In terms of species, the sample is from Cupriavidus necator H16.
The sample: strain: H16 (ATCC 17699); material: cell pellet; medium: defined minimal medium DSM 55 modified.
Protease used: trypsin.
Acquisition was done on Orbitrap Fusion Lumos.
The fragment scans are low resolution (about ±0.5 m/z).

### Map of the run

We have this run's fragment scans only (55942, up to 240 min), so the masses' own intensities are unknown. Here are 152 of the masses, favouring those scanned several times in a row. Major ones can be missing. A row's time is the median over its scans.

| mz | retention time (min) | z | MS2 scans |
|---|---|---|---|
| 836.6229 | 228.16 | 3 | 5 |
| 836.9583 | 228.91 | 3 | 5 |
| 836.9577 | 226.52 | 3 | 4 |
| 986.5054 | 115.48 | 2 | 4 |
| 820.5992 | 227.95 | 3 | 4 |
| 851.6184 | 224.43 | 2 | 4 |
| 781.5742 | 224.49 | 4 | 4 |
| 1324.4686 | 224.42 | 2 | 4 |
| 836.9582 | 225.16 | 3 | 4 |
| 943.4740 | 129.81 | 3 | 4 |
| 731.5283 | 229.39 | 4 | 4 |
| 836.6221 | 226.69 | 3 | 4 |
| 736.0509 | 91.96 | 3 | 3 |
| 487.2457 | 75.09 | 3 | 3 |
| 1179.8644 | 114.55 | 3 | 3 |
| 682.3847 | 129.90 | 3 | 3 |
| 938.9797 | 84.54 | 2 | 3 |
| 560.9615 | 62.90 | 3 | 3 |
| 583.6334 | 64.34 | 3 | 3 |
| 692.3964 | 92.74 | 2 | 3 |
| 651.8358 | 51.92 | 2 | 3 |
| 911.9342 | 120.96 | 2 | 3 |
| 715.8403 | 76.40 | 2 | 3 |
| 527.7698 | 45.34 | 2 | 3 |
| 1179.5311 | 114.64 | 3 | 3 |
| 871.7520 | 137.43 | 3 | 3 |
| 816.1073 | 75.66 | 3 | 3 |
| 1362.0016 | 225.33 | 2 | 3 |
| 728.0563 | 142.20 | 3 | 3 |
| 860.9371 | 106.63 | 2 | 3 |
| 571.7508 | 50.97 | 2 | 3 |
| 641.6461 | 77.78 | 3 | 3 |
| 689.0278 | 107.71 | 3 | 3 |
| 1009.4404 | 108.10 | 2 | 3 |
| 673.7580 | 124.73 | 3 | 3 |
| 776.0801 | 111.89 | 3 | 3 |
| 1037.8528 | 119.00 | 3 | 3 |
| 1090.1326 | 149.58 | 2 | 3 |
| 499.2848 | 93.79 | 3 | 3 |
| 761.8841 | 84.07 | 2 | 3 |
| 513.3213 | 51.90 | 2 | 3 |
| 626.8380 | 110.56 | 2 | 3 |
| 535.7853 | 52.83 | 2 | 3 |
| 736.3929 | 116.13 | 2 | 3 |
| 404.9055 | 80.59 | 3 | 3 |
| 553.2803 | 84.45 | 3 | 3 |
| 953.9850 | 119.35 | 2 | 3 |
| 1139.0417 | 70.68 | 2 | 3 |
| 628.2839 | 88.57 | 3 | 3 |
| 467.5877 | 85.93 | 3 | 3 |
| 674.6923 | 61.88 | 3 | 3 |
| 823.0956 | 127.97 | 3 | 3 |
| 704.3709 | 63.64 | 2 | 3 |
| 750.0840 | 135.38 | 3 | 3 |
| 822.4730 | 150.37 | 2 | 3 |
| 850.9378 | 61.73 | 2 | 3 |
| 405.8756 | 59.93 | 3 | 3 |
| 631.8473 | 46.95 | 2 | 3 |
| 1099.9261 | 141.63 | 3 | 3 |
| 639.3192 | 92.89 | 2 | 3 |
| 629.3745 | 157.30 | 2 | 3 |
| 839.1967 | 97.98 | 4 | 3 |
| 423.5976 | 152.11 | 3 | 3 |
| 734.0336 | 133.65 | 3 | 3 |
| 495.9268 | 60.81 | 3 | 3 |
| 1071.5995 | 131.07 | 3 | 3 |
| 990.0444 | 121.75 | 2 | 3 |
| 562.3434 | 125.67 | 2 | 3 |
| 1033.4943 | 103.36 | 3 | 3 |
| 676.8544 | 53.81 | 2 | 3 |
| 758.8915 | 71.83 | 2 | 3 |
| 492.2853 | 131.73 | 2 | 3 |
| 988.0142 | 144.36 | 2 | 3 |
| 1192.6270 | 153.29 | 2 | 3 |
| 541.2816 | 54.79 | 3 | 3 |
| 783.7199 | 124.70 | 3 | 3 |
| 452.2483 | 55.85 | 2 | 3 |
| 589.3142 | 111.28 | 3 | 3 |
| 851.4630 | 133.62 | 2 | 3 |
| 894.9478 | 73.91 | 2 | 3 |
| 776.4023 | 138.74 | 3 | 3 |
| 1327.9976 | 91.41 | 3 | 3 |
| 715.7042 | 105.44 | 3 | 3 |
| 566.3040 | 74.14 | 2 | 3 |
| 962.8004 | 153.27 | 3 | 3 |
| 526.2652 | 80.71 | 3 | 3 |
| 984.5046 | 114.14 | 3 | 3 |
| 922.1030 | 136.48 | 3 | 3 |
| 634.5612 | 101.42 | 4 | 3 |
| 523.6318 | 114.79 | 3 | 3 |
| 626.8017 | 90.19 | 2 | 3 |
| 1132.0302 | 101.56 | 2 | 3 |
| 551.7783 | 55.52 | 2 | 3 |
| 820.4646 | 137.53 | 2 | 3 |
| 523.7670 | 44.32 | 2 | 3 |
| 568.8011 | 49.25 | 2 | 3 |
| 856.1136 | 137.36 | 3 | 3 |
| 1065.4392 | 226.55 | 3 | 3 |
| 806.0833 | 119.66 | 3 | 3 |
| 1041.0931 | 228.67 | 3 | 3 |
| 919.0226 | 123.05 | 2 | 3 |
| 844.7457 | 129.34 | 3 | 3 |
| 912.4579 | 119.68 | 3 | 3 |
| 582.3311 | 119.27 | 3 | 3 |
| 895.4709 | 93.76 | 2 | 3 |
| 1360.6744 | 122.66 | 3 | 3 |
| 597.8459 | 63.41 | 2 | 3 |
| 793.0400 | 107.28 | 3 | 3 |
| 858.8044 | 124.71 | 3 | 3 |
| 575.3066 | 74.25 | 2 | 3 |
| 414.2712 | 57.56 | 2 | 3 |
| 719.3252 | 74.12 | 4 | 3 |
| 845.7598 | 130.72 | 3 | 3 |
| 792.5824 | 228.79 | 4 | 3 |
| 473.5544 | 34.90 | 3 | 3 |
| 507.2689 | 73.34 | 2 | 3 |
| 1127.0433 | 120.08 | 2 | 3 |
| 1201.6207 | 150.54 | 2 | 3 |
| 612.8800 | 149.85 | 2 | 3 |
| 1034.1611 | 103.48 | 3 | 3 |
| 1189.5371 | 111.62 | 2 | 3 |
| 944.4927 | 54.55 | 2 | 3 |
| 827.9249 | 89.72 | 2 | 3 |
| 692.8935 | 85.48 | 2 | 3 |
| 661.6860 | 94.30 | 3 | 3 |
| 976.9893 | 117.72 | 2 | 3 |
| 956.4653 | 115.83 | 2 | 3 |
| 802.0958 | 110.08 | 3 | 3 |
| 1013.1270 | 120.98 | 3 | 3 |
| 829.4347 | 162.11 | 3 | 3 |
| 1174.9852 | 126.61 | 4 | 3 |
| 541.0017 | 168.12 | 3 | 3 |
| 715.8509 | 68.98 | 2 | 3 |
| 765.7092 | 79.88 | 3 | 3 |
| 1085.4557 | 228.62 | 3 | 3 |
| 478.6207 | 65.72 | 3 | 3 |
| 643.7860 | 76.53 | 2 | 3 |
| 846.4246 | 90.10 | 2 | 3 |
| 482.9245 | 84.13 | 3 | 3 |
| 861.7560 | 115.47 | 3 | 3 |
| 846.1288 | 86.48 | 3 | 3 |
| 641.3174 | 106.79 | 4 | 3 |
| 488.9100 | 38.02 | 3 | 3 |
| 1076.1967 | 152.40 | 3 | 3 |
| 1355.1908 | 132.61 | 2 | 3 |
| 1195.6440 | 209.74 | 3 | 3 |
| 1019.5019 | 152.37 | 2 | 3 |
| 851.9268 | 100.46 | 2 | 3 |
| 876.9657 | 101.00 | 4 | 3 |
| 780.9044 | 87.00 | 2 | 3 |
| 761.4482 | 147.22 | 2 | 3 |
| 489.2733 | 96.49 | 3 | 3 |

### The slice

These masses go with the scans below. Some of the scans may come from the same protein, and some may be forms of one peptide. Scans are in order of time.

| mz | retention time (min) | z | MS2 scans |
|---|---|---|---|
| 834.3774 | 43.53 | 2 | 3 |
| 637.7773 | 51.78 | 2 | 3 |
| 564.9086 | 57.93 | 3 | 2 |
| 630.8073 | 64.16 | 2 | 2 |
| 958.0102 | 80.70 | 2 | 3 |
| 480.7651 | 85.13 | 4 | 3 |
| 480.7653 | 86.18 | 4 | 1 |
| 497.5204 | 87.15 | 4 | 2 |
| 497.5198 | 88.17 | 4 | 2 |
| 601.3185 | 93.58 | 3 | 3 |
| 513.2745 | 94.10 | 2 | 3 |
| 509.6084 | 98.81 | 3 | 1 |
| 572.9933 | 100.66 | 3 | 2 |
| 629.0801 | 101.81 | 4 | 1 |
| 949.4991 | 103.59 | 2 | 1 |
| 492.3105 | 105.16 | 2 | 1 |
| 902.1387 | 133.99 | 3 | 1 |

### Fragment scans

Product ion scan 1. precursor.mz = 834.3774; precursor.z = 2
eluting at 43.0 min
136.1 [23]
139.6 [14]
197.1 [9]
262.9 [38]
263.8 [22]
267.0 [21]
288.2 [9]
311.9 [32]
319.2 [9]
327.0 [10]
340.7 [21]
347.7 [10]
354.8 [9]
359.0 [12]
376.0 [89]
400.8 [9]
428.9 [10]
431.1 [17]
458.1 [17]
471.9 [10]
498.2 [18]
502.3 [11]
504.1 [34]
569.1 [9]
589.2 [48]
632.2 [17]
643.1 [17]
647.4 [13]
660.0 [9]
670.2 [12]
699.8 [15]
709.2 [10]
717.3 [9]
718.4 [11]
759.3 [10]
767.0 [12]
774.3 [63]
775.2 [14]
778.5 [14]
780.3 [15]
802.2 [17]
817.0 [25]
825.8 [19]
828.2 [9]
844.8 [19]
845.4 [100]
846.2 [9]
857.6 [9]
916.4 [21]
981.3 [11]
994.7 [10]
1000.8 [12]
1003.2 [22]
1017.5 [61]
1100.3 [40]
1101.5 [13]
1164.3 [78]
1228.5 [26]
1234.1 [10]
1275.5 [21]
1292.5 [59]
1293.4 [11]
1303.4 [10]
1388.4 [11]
Peak assignments:
262.9  b2
376.0  b3
431.1  y4
502.3  y5
504.1  b4
589.2  y6
717.3  y7
774.3  y8
775.2  y8 M+1
845.4  y9
846.2  y9 M+1
916.4  y10
1017.5  y11
1164.3  y12
1275.5  y13-NH3
1292.5  y13
1293.4  y13 M+1
Top hit: M(ox)DLQM(ox)TAAGQSAGQAR
Reliability: 99%

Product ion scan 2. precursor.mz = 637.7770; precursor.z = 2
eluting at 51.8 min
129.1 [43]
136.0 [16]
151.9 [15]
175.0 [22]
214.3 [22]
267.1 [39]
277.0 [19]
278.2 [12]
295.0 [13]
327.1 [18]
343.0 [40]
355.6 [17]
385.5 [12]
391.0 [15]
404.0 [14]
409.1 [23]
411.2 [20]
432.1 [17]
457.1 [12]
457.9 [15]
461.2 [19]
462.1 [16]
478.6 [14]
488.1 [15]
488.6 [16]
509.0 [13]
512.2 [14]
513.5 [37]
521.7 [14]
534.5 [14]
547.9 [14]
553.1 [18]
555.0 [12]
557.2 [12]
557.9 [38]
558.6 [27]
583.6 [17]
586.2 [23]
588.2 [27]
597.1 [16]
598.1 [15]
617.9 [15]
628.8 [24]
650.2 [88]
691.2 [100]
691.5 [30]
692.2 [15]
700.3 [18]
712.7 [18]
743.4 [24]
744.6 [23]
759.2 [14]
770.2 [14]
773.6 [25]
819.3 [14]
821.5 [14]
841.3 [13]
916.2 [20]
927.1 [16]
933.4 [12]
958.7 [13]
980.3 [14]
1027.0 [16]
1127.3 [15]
Peak assignments:
175.0  y1
267.1  a2
277.0  b2-H2O or y5(2+)
295.0  b2
553.1  y5
628.8  p-H2O(2+)
650.2  y6
980.3  y9
1127.3  y10
Top hit: FFESNPGM(ox)SSR
Reliability: 95%

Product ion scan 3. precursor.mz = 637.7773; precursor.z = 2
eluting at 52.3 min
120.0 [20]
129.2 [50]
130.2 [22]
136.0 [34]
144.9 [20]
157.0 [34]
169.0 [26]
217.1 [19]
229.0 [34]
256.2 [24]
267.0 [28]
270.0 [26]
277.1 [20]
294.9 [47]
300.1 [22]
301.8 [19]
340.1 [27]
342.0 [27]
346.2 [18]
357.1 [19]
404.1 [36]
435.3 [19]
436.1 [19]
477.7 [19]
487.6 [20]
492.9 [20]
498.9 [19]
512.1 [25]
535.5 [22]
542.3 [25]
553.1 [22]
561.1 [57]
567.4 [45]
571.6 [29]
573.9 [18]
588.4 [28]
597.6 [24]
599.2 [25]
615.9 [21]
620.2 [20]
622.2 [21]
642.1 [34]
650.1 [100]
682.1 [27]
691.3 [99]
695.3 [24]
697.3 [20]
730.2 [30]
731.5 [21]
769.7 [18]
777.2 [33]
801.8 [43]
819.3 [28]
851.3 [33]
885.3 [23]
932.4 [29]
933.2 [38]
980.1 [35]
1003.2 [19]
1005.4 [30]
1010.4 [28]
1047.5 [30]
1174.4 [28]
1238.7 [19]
The same precursor as scan 2. The peaks in common include that scan's b2, y5, y6 and y9.
Peak assignments:
157.0  y1-H2O
267.0  a2
277.1  b2-H2O or y5(2+)
294.9  b2
492.9  b4-H2O
553.1  y5
650.1  y6
851.3  y8
980.1  y9
Top hit: FFESNPGM(ox)SSR
Reliability: 90%

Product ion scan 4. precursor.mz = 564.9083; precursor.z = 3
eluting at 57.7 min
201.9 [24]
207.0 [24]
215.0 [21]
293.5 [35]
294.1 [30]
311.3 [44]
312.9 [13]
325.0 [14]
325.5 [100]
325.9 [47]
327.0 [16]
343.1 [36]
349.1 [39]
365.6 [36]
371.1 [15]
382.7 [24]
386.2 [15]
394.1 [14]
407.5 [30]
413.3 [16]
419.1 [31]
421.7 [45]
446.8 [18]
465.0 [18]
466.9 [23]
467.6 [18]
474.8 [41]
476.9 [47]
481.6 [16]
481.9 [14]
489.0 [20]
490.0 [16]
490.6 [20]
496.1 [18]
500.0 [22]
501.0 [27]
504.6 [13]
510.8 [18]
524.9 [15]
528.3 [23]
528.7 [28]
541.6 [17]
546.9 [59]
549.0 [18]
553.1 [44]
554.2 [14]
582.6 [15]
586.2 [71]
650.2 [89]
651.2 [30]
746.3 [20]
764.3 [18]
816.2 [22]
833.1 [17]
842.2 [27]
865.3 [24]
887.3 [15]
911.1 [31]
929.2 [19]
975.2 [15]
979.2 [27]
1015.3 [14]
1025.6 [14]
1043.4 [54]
Peak assignments:
349.1  y3
382.7  y7(2+)
419.1  b3
421.7  b6(2+)
490.6  y9(2+)
496.1  y4
553.1  y5
554.2  y5 M+1
650.2  y6
651.2  y6 M+1
764.3  y7
842.2  b6
929.2  b7
1043.4  b8
Top hit: M(ox)DRFFESNPGM(ox)SSR
Reliability: 99%

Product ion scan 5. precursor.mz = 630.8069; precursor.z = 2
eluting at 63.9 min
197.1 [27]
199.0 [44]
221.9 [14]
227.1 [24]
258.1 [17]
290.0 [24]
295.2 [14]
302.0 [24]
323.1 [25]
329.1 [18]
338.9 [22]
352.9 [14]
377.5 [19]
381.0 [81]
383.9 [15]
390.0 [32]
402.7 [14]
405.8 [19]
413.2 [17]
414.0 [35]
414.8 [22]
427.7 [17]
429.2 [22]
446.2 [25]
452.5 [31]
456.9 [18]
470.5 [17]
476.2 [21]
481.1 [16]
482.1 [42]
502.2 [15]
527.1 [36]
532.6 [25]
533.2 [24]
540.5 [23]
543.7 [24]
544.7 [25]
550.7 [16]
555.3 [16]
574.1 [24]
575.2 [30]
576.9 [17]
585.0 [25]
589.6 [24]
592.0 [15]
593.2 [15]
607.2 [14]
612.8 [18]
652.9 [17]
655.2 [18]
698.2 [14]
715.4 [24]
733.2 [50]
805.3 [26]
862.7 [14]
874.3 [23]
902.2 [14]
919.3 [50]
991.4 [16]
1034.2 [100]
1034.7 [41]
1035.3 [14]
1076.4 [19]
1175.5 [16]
Peak assignments:
199.0  a2
227.1  b2
290.0  y2
402.7  y8(2+)
429.2  a4
476.2  y4
575.2  y5
733.2  y7
919.3  y9
1034.2  y10
Top hit: LLDDAGTVADDR
Reliability: 99%

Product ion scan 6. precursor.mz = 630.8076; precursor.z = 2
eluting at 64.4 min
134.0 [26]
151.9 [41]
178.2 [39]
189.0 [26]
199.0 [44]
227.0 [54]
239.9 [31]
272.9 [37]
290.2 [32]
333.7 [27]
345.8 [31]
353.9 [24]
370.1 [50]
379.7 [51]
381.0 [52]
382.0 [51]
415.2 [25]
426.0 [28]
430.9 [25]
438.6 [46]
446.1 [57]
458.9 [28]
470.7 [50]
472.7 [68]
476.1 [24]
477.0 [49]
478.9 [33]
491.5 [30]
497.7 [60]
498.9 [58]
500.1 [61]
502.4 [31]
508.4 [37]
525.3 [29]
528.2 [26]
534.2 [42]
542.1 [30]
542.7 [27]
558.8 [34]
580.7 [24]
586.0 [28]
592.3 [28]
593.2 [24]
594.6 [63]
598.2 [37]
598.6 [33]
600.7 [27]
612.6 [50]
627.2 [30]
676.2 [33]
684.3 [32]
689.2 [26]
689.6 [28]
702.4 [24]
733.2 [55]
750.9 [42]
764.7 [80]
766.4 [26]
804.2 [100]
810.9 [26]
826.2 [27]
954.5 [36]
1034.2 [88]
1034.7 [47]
The same precursor as scan 5. Shared peaks include that scan's b2, y2, y4, y7 and y10.
Peak assignments:
199.0  a2
227.0  b2
290.2  y2
458.9  y4-NH3
476.1  y4
528.2  b5
676.2  y6
733.2  y7
804.2  y8
1034.2  y10
Top hit: LLDDAGTVADDR
Reliability: 99%

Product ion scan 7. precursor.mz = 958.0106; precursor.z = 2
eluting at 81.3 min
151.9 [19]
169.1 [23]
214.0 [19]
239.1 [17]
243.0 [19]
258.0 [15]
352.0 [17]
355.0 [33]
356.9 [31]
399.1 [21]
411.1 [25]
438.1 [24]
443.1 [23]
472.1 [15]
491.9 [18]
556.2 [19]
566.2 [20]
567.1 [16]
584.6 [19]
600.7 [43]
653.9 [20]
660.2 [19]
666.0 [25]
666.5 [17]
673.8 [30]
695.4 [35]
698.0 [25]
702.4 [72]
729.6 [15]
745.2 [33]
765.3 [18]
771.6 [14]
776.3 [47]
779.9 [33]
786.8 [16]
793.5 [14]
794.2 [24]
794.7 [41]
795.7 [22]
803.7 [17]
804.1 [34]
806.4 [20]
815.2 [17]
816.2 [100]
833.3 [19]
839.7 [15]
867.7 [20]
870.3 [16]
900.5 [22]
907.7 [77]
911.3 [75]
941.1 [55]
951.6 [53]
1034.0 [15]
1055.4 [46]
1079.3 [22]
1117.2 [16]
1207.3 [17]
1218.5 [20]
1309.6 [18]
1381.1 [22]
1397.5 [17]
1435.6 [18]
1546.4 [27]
Peak assignments:
258.0  b2
356.9  b3
438.1  b4-H2O
556.2  a5
566.2  b5-H2O
660.2  y6
666.5  y13(2+)
779.9  y15(2+)
Top hit: QEVVQNGQTGTIEVVSVK
Reliability: 90%

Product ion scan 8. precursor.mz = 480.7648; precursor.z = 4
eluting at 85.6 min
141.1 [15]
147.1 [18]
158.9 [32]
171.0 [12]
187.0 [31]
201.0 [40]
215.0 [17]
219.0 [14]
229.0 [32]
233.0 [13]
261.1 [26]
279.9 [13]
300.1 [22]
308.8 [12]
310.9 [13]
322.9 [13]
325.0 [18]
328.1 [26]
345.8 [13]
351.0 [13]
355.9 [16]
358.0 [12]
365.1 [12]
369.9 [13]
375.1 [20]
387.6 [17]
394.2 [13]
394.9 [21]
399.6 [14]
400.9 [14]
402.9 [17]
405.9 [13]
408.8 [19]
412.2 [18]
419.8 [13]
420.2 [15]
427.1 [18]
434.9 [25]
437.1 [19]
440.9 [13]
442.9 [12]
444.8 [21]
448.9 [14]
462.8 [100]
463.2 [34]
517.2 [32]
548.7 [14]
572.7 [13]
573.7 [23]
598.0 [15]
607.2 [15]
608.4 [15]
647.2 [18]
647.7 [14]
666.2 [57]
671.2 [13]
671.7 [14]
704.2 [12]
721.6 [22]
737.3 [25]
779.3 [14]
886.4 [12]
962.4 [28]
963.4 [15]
Peak assignments:
158.9  a2
187.0  b2
300.1  b3
375.1  y3
517.2  y10(2+)
573.7  y11(2+)
647.7  y12(2+)
666.2  y6
737.3  y7
962.4  y9
963.4  y9 M+1
Top hit: ADLDVIM(ox)IAPKAPGHTVR
Reliability: 99%

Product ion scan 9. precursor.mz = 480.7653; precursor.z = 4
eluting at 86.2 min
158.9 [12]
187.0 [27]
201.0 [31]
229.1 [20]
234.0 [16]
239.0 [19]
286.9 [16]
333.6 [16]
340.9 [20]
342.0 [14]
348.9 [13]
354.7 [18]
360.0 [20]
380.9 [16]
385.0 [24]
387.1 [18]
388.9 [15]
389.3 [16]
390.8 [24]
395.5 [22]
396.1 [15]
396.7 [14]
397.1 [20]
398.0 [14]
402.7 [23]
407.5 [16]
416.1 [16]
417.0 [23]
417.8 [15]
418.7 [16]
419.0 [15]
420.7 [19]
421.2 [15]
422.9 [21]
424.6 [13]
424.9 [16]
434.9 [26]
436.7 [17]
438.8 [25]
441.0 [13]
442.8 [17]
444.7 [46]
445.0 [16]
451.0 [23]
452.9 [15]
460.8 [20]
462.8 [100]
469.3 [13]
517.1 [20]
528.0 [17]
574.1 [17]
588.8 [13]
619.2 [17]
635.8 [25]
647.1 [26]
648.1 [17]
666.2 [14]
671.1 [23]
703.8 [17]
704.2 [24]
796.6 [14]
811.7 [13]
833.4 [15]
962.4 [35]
The same precursor as scan 8. The peaks in common include scan 8's b2, y6, y9 and y11(2+).
Peak assignments:
187.0  b2
444.7  b8(2+)
574.1  y11(2+)
666.2  y6
704.2  y13(2+)
962.4  y9
Top hit: ADLDVIM(ox)IAPKAPGHTVR
Reliability: 90%

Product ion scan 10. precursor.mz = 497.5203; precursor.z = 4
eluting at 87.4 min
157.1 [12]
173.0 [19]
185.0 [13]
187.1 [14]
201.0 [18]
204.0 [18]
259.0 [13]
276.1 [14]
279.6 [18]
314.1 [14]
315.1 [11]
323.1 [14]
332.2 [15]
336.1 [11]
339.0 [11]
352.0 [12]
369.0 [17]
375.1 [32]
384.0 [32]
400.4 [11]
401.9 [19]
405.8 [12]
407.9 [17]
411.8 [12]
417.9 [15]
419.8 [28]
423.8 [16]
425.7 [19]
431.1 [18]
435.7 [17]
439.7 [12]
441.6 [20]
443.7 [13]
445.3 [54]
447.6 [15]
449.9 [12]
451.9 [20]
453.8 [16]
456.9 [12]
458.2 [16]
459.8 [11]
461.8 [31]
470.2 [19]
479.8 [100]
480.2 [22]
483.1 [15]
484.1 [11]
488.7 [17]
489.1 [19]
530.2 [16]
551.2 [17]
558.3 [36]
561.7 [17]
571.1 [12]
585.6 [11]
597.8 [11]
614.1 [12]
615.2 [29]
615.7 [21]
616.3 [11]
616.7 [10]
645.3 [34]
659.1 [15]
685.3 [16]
Peak assignments:
204.0  y2
276.1  b2
332.2  y3
375.1  b3
445.3  y4
530.2  y10(2+)
558.3  y5
615.2  b10(2+)
645.3  y6
685.3  b5
Top hit: M(ox)KVFYDKDADLSLIKGK
Reliability: 99%

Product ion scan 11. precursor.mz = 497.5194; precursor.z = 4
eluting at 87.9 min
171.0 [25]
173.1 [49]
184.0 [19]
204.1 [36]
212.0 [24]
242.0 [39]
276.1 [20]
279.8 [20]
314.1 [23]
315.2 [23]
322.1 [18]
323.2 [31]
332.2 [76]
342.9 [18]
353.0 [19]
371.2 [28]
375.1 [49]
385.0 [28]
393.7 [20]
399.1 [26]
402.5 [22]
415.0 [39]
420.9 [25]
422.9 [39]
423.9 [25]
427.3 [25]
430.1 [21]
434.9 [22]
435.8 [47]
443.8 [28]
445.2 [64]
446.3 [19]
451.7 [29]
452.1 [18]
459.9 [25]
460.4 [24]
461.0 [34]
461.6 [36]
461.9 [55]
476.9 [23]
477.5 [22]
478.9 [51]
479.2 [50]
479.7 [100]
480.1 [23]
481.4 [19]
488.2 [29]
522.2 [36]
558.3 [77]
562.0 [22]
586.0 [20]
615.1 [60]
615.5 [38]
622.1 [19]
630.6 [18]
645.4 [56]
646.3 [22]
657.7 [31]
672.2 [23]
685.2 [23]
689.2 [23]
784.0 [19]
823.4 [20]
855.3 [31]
The same precursor as scan 10. Recurring here: that scan's b3, b5, b10(2+), y2, y3, y4, y5 and y6.
Peak assignments:
204.1  y2
276.1  b2
279.8  y5(2+)
323.2  y6(2+)
332.2  y3
375.1  b3
445.2  y4
446.3  y4 M+1
522.2  b4 or b8(2+)
558.3  y5
615.1  b10(2+)
645.4  y6
646.3  y6 M+1
685.2  b5
Top hit: M(ox)KVFYDKDADLSLIKGK
Reliability: 99%

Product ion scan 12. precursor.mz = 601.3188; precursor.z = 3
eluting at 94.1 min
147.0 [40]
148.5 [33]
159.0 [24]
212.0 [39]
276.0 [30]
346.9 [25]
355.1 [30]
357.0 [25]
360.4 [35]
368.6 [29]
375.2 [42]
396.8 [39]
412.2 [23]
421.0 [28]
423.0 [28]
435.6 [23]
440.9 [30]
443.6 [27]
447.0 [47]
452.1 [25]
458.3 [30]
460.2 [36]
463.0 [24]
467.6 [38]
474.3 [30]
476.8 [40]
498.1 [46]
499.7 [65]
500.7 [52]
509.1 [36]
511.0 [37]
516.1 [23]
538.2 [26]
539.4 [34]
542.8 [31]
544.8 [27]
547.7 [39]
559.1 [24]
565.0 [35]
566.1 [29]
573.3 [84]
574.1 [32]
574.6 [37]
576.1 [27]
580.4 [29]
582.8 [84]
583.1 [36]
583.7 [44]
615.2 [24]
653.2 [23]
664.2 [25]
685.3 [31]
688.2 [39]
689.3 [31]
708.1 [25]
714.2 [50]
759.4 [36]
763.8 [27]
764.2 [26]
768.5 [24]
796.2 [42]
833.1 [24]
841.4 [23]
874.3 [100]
Compared with scan 11, the neutral mass is about 185.11 Da lighter. Shared peaks include scan 11's b2, b3, b5 and b10(2+). Shifted by that mass: that scan's y3 to 147.0 (y1 here), y6 to 460.2 (y4 here).
Peak assignments:
147.0  y1
276.0  b2
375.2  b3
460.2  y4
559.1  y10(2+)
573.3  y5
615.2  b10(2+)
685.3  b5
688.2  y6
714.2  y12(2+)
759.4  y7
763.8  y13(2+)
874.3  y8
Top hit: M(ox)KVFYDKDADLSLIK
Reliability: 99%

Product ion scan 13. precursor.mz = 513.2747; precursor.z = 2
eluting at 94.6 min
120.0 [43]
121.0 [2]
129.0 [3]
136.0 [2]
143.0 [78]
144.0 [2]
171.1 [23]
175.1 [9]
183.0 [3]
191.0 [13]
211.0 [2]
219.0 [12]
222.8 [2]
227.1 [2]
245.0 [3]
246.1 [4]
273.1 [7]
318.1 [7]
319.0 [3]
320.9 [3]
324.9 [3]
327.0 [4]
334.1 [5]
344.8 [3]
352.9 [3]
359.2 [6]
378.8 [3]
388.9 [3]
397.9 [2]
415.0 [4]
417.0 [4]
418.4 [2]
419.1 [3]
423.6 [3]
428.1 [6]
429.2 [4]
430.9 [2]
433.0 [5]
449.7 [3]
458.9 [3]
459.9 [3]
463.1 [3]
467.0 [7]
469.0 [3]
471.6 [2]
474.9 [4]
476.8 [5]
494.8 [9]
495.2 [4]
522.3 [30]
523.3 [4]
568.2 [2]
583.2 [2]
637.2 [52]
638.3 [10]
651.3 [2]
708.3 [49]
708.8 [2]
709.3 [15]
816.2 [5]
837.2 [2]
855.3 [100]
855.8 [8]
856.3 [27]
Peak assignments:
120.0  immonium F
136.0  immonium Y
143.0  a2
171.1  b2
175.1  y1
246.1  y2
318.1  b3
359.2  y3
522.3  y4
523.3  y4 M+1
637.2  y5
638.3  y5 M+1
708.3  y6
855.3  y7
Top hit: AVFADYLAR
Reliability: 99%

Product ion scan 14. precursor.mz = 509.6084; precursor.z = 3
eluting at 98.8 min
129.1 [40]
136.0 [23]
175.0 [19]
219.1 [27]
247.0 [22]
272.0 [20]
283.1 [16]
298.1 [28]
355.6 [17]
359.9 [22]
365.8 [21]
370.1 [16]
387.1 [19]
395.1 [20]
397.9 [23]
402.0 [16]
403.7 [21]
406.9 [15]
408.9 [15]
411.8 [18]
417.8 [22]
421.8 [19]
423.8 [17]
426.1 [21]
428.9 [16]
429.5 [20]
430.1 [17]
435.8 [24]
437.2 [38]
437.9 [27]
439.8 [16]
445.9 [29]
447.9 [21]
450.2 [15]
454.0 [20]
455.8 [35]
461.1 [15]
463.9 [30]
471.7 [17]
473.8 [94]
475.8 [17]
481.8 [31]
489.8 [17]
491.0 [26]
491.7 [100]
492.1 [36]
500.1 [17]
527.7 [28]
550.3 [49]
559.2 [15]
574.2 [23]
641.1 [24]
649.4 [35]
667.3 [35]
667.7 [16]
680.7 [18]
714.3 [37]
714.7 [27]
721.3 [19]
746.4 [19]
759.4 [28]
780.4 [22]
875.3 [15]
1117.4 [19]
Relative to scan 12, this peptide measures about 275.13 Da lighter. The peaks in common include scan 12's y7, y10(2+) and y12(2+).
Peak assignments:
129.1  y1-H2O
136.0  immonium Y
219.1  a2
247.0  b2
437.9  y8(2+)
559.2  y10(2+)
641.1  y11(2+)
714.3  y12(2+)
759.4  y7
1117.4  y10
Top hit: VFYDKDADLSLIK
Reliability: 90%

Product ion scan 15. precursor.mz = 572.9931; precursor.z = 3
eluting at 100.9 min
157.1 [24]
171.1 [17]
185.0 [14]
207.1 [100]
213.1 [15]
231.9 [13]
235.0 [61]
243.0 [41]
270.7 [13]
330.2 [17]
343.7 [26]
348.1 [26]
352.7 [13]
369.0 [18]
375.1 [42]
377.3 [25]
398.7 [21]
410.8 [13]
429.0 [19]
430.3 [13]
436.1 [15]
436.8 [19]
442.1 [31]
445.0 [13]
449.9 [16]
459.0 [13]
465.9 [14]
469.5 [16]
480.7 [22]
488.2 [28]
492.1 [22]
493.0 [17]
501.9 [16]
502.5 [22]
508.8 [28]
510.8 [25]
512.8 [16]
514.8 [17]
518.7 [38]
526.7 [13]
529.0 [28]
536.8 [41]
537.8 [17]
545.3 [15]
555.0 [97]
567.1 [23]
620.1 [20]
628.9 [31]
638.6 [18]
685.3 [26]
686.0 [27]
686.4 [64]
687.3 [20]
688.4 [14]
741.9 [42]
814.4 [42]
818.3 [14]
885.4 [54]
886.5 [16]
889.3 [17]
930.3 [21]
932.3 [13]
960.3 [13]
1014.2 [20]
Peak assignments:
207.1  a2
235.0  b2
348.1  b3
375.1  y3
480.7  b9(2+)
488.2  y4
567.1  p-H2O(3+)
628.9  y12(2+)
685.3  y13(2+)
686.4  y6
687.3  y6 M+1
741.9  y14(2+)
814.4  y8
885.4  y9
886.5  y9 M+1
960.3  b9
Top hit: SFLLENKAGAPTLISR
Reliability: 99%

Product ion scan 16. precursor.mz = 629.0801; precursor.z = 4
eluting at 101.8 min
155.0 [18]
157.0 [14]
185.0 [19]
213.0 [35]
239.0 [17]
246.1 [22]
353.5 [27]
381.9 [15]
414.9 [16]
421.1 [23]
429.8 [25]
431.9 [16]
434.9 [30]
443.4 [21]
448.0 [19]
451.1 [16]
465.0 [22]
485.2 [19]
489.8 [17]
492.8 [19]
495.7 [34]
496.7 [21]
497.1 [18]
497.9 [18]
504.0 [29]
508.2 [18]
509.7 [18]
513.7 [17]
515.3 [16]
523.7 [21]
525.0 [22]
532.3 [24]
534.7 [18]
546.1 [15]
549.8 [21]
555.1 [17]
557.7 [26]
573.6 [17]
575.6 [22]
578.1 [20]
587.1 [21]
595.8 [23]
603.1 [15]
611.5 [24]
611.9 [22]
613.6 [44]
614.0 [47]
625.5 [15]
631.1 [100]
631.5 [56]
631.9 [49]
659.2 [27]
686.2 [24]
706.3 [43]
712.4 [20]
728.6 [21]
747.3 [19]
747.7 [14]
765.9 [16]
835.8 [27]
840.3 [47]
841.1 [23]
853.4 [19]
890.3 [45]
Peak assignments: -
Top hit: not identified

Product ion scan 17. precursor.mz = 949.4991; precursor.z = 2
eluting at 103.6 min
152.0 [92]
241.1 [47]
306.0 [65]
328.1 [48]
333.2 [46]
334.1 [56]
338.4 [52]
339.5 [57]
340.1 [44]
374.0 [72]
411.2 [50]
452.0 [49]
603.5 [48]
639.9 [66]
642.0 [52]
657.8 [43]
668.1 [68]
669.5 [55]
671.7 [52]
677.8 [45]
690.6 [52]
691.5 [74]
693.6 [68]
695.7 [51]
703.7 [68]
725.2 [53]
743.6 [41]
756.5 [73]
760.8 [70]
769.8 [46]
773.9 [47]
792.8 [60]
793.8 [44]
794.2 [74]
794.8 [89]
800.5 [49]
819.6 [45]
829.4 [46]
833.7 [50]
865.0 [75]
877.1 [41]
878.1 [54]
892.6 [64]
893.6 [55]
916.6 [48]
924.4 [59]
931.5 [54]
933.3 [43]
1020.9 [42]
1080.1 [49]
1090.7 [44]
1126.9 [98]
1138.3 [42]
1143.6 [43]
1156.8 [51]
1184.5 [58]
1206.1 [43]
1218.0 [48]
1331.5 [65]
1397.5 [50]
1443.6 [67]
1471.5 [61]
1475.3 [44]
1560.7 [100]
Peak assignments:
241.1  b2
333.2  y3
340.1  b3
829.4  y16(2+)
931.5  y9
1331.5  y13
Top hit: (pyro)-QEVVQNGQTGTIEVVSVK
Reliability: 90%

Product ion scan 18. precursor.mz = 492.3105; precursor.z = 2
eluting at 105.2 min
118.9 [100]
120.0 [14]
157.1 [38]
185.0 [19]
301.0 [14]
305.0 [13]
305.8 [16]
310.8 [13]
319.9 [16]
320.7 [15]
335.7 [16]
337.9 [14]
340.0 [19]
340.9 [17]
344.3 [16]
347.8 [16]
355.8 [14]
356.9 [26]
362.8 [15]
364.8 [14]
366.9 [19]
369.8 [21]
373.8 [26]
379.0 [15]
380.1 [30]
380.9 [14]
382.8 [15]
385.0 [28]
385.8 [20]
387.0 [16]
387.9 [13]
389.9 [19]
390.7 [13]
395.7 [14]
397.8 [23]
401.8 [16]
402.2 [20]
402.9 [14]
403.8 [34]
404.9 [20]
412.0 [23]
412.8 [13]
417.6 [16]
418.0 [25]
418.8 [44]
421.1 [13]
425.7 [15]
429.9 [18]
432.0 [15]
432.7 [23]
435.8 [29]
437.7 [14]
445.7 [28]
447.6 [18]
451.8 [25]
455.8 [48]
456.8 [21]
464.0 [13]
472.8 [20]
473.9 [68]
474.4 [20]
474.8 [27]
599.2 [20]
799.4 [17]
Peak assignments: -
Top hit: no confident match

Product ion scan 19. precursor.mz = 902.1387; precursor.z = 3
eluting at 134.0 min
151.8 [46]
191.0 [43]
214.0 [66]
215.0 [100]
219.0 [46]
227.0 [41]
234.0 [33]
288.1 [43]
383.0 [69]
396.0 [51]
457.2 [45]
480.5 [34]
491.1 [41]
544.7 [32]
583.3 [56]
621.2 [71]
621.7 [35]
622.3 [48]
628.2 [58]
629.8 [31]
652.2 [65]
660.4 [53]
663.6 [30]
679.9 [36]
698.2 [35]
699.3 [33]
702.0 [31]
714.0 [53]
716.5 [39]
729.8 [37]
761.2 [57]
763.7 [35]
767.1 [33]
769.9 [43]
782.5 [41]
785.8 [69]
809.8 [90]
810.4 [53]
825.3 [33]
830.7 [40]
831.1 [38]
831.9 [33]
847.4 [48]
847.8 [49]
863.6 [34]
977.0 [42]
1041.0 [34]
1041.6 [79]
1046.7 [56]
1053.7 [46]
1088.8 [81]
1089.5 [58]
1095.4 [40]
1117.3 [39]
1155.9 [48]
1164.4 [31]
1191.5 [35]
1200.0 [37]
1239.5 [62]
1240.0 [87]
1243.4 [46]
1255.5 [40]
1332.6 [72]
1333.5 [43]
Peak assignments:
457.2  b4
761.2  y7
810.4  y15(2+)
1046.7  y10
1089.5  y21(2+)
1240.0  y24(2+)
Top hit: LLDDAGTVADDRTLTTITASDLLASR
Reliability: 90%

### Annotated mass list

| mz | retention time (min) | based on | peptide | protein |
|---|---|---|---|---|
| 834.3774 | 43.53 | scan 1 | M(ox)DLQM(ox)TAAGQSAGQAR | Membrane protein (Q0KCY5) |
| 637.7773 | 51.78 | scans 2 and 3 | FFESNPGM(ox)SSR | cbxXP (or a close relative) |
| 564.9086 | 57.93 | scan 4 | M(ox)DRFFESNPGM(ox)SSR | cbxXP (or a close relative) |
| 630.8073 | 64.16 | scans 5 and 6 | LLDDAGTVADDR | cbxXP |
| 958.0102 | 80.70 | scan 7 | QEVVQNGQTGTIEVVSVK | Membrane protein (Q0KCY5) |
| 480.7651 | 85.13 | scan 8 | ADLDVIM(ox)IAPKAPGHTVR | ilvC |
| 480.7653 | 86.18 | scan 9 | ADLDVIM(ox)IAPKAPGHTVR | ilvC |
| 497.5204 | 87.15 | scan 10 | M(ox)KVFYDKDADLSLIKGK | ilvC |
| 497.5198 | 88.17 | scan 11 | M(ox)KVFYDKDADLSLIKGK | ilvC |
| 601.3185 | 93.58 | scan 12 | M(ox)KVFYDKDADLSLIK | ilvC |
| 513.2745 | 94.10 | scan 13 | AVFADYLAR | cbxXP (or a close relative) |
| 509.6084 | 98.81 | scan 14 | VFYDKDADLSLIK | ilvC |
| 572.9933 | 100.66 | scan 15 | SFLLENKAGAPTLISR | ilvC |
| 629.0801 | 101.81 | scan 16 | unknown | - |
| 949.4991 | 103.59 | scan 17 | (pyro)-QEVVQNGQTGTIEVVSVK | Membrane protein (Q0KCY5) |
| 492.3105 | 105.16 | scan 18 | unknown | - |
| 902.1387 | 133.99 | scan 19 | LLDDAGTVADDRTLTTITASDLLASR | cbxXP |

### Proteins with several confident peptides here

- Scans 1, 7 and 17: 2 peptides of Membrane protein (H16_A0993, Q0KCY5). These scans cover residues 164-179 and 251-268 of its 268 residues.
- Scans 2, 3, 4, 5, 6, 13 and 19: 5 peptides of Protein CbxX, plasmid (cbxXP, Q04540). These scans cover residues 192-205, 241-249 and 277-302 of its 317 residues. 3 of the peptides could also come from a close relative.
- Scans 8, 9, 10, 11, 12, 14 and 15: 5 peptides of Ketol-acid reductoisomerase (NADP(+)) (ilvC, Q0KCU2). These scans cover residues 1-17, 120-137 and 289-304 of its 338 residues.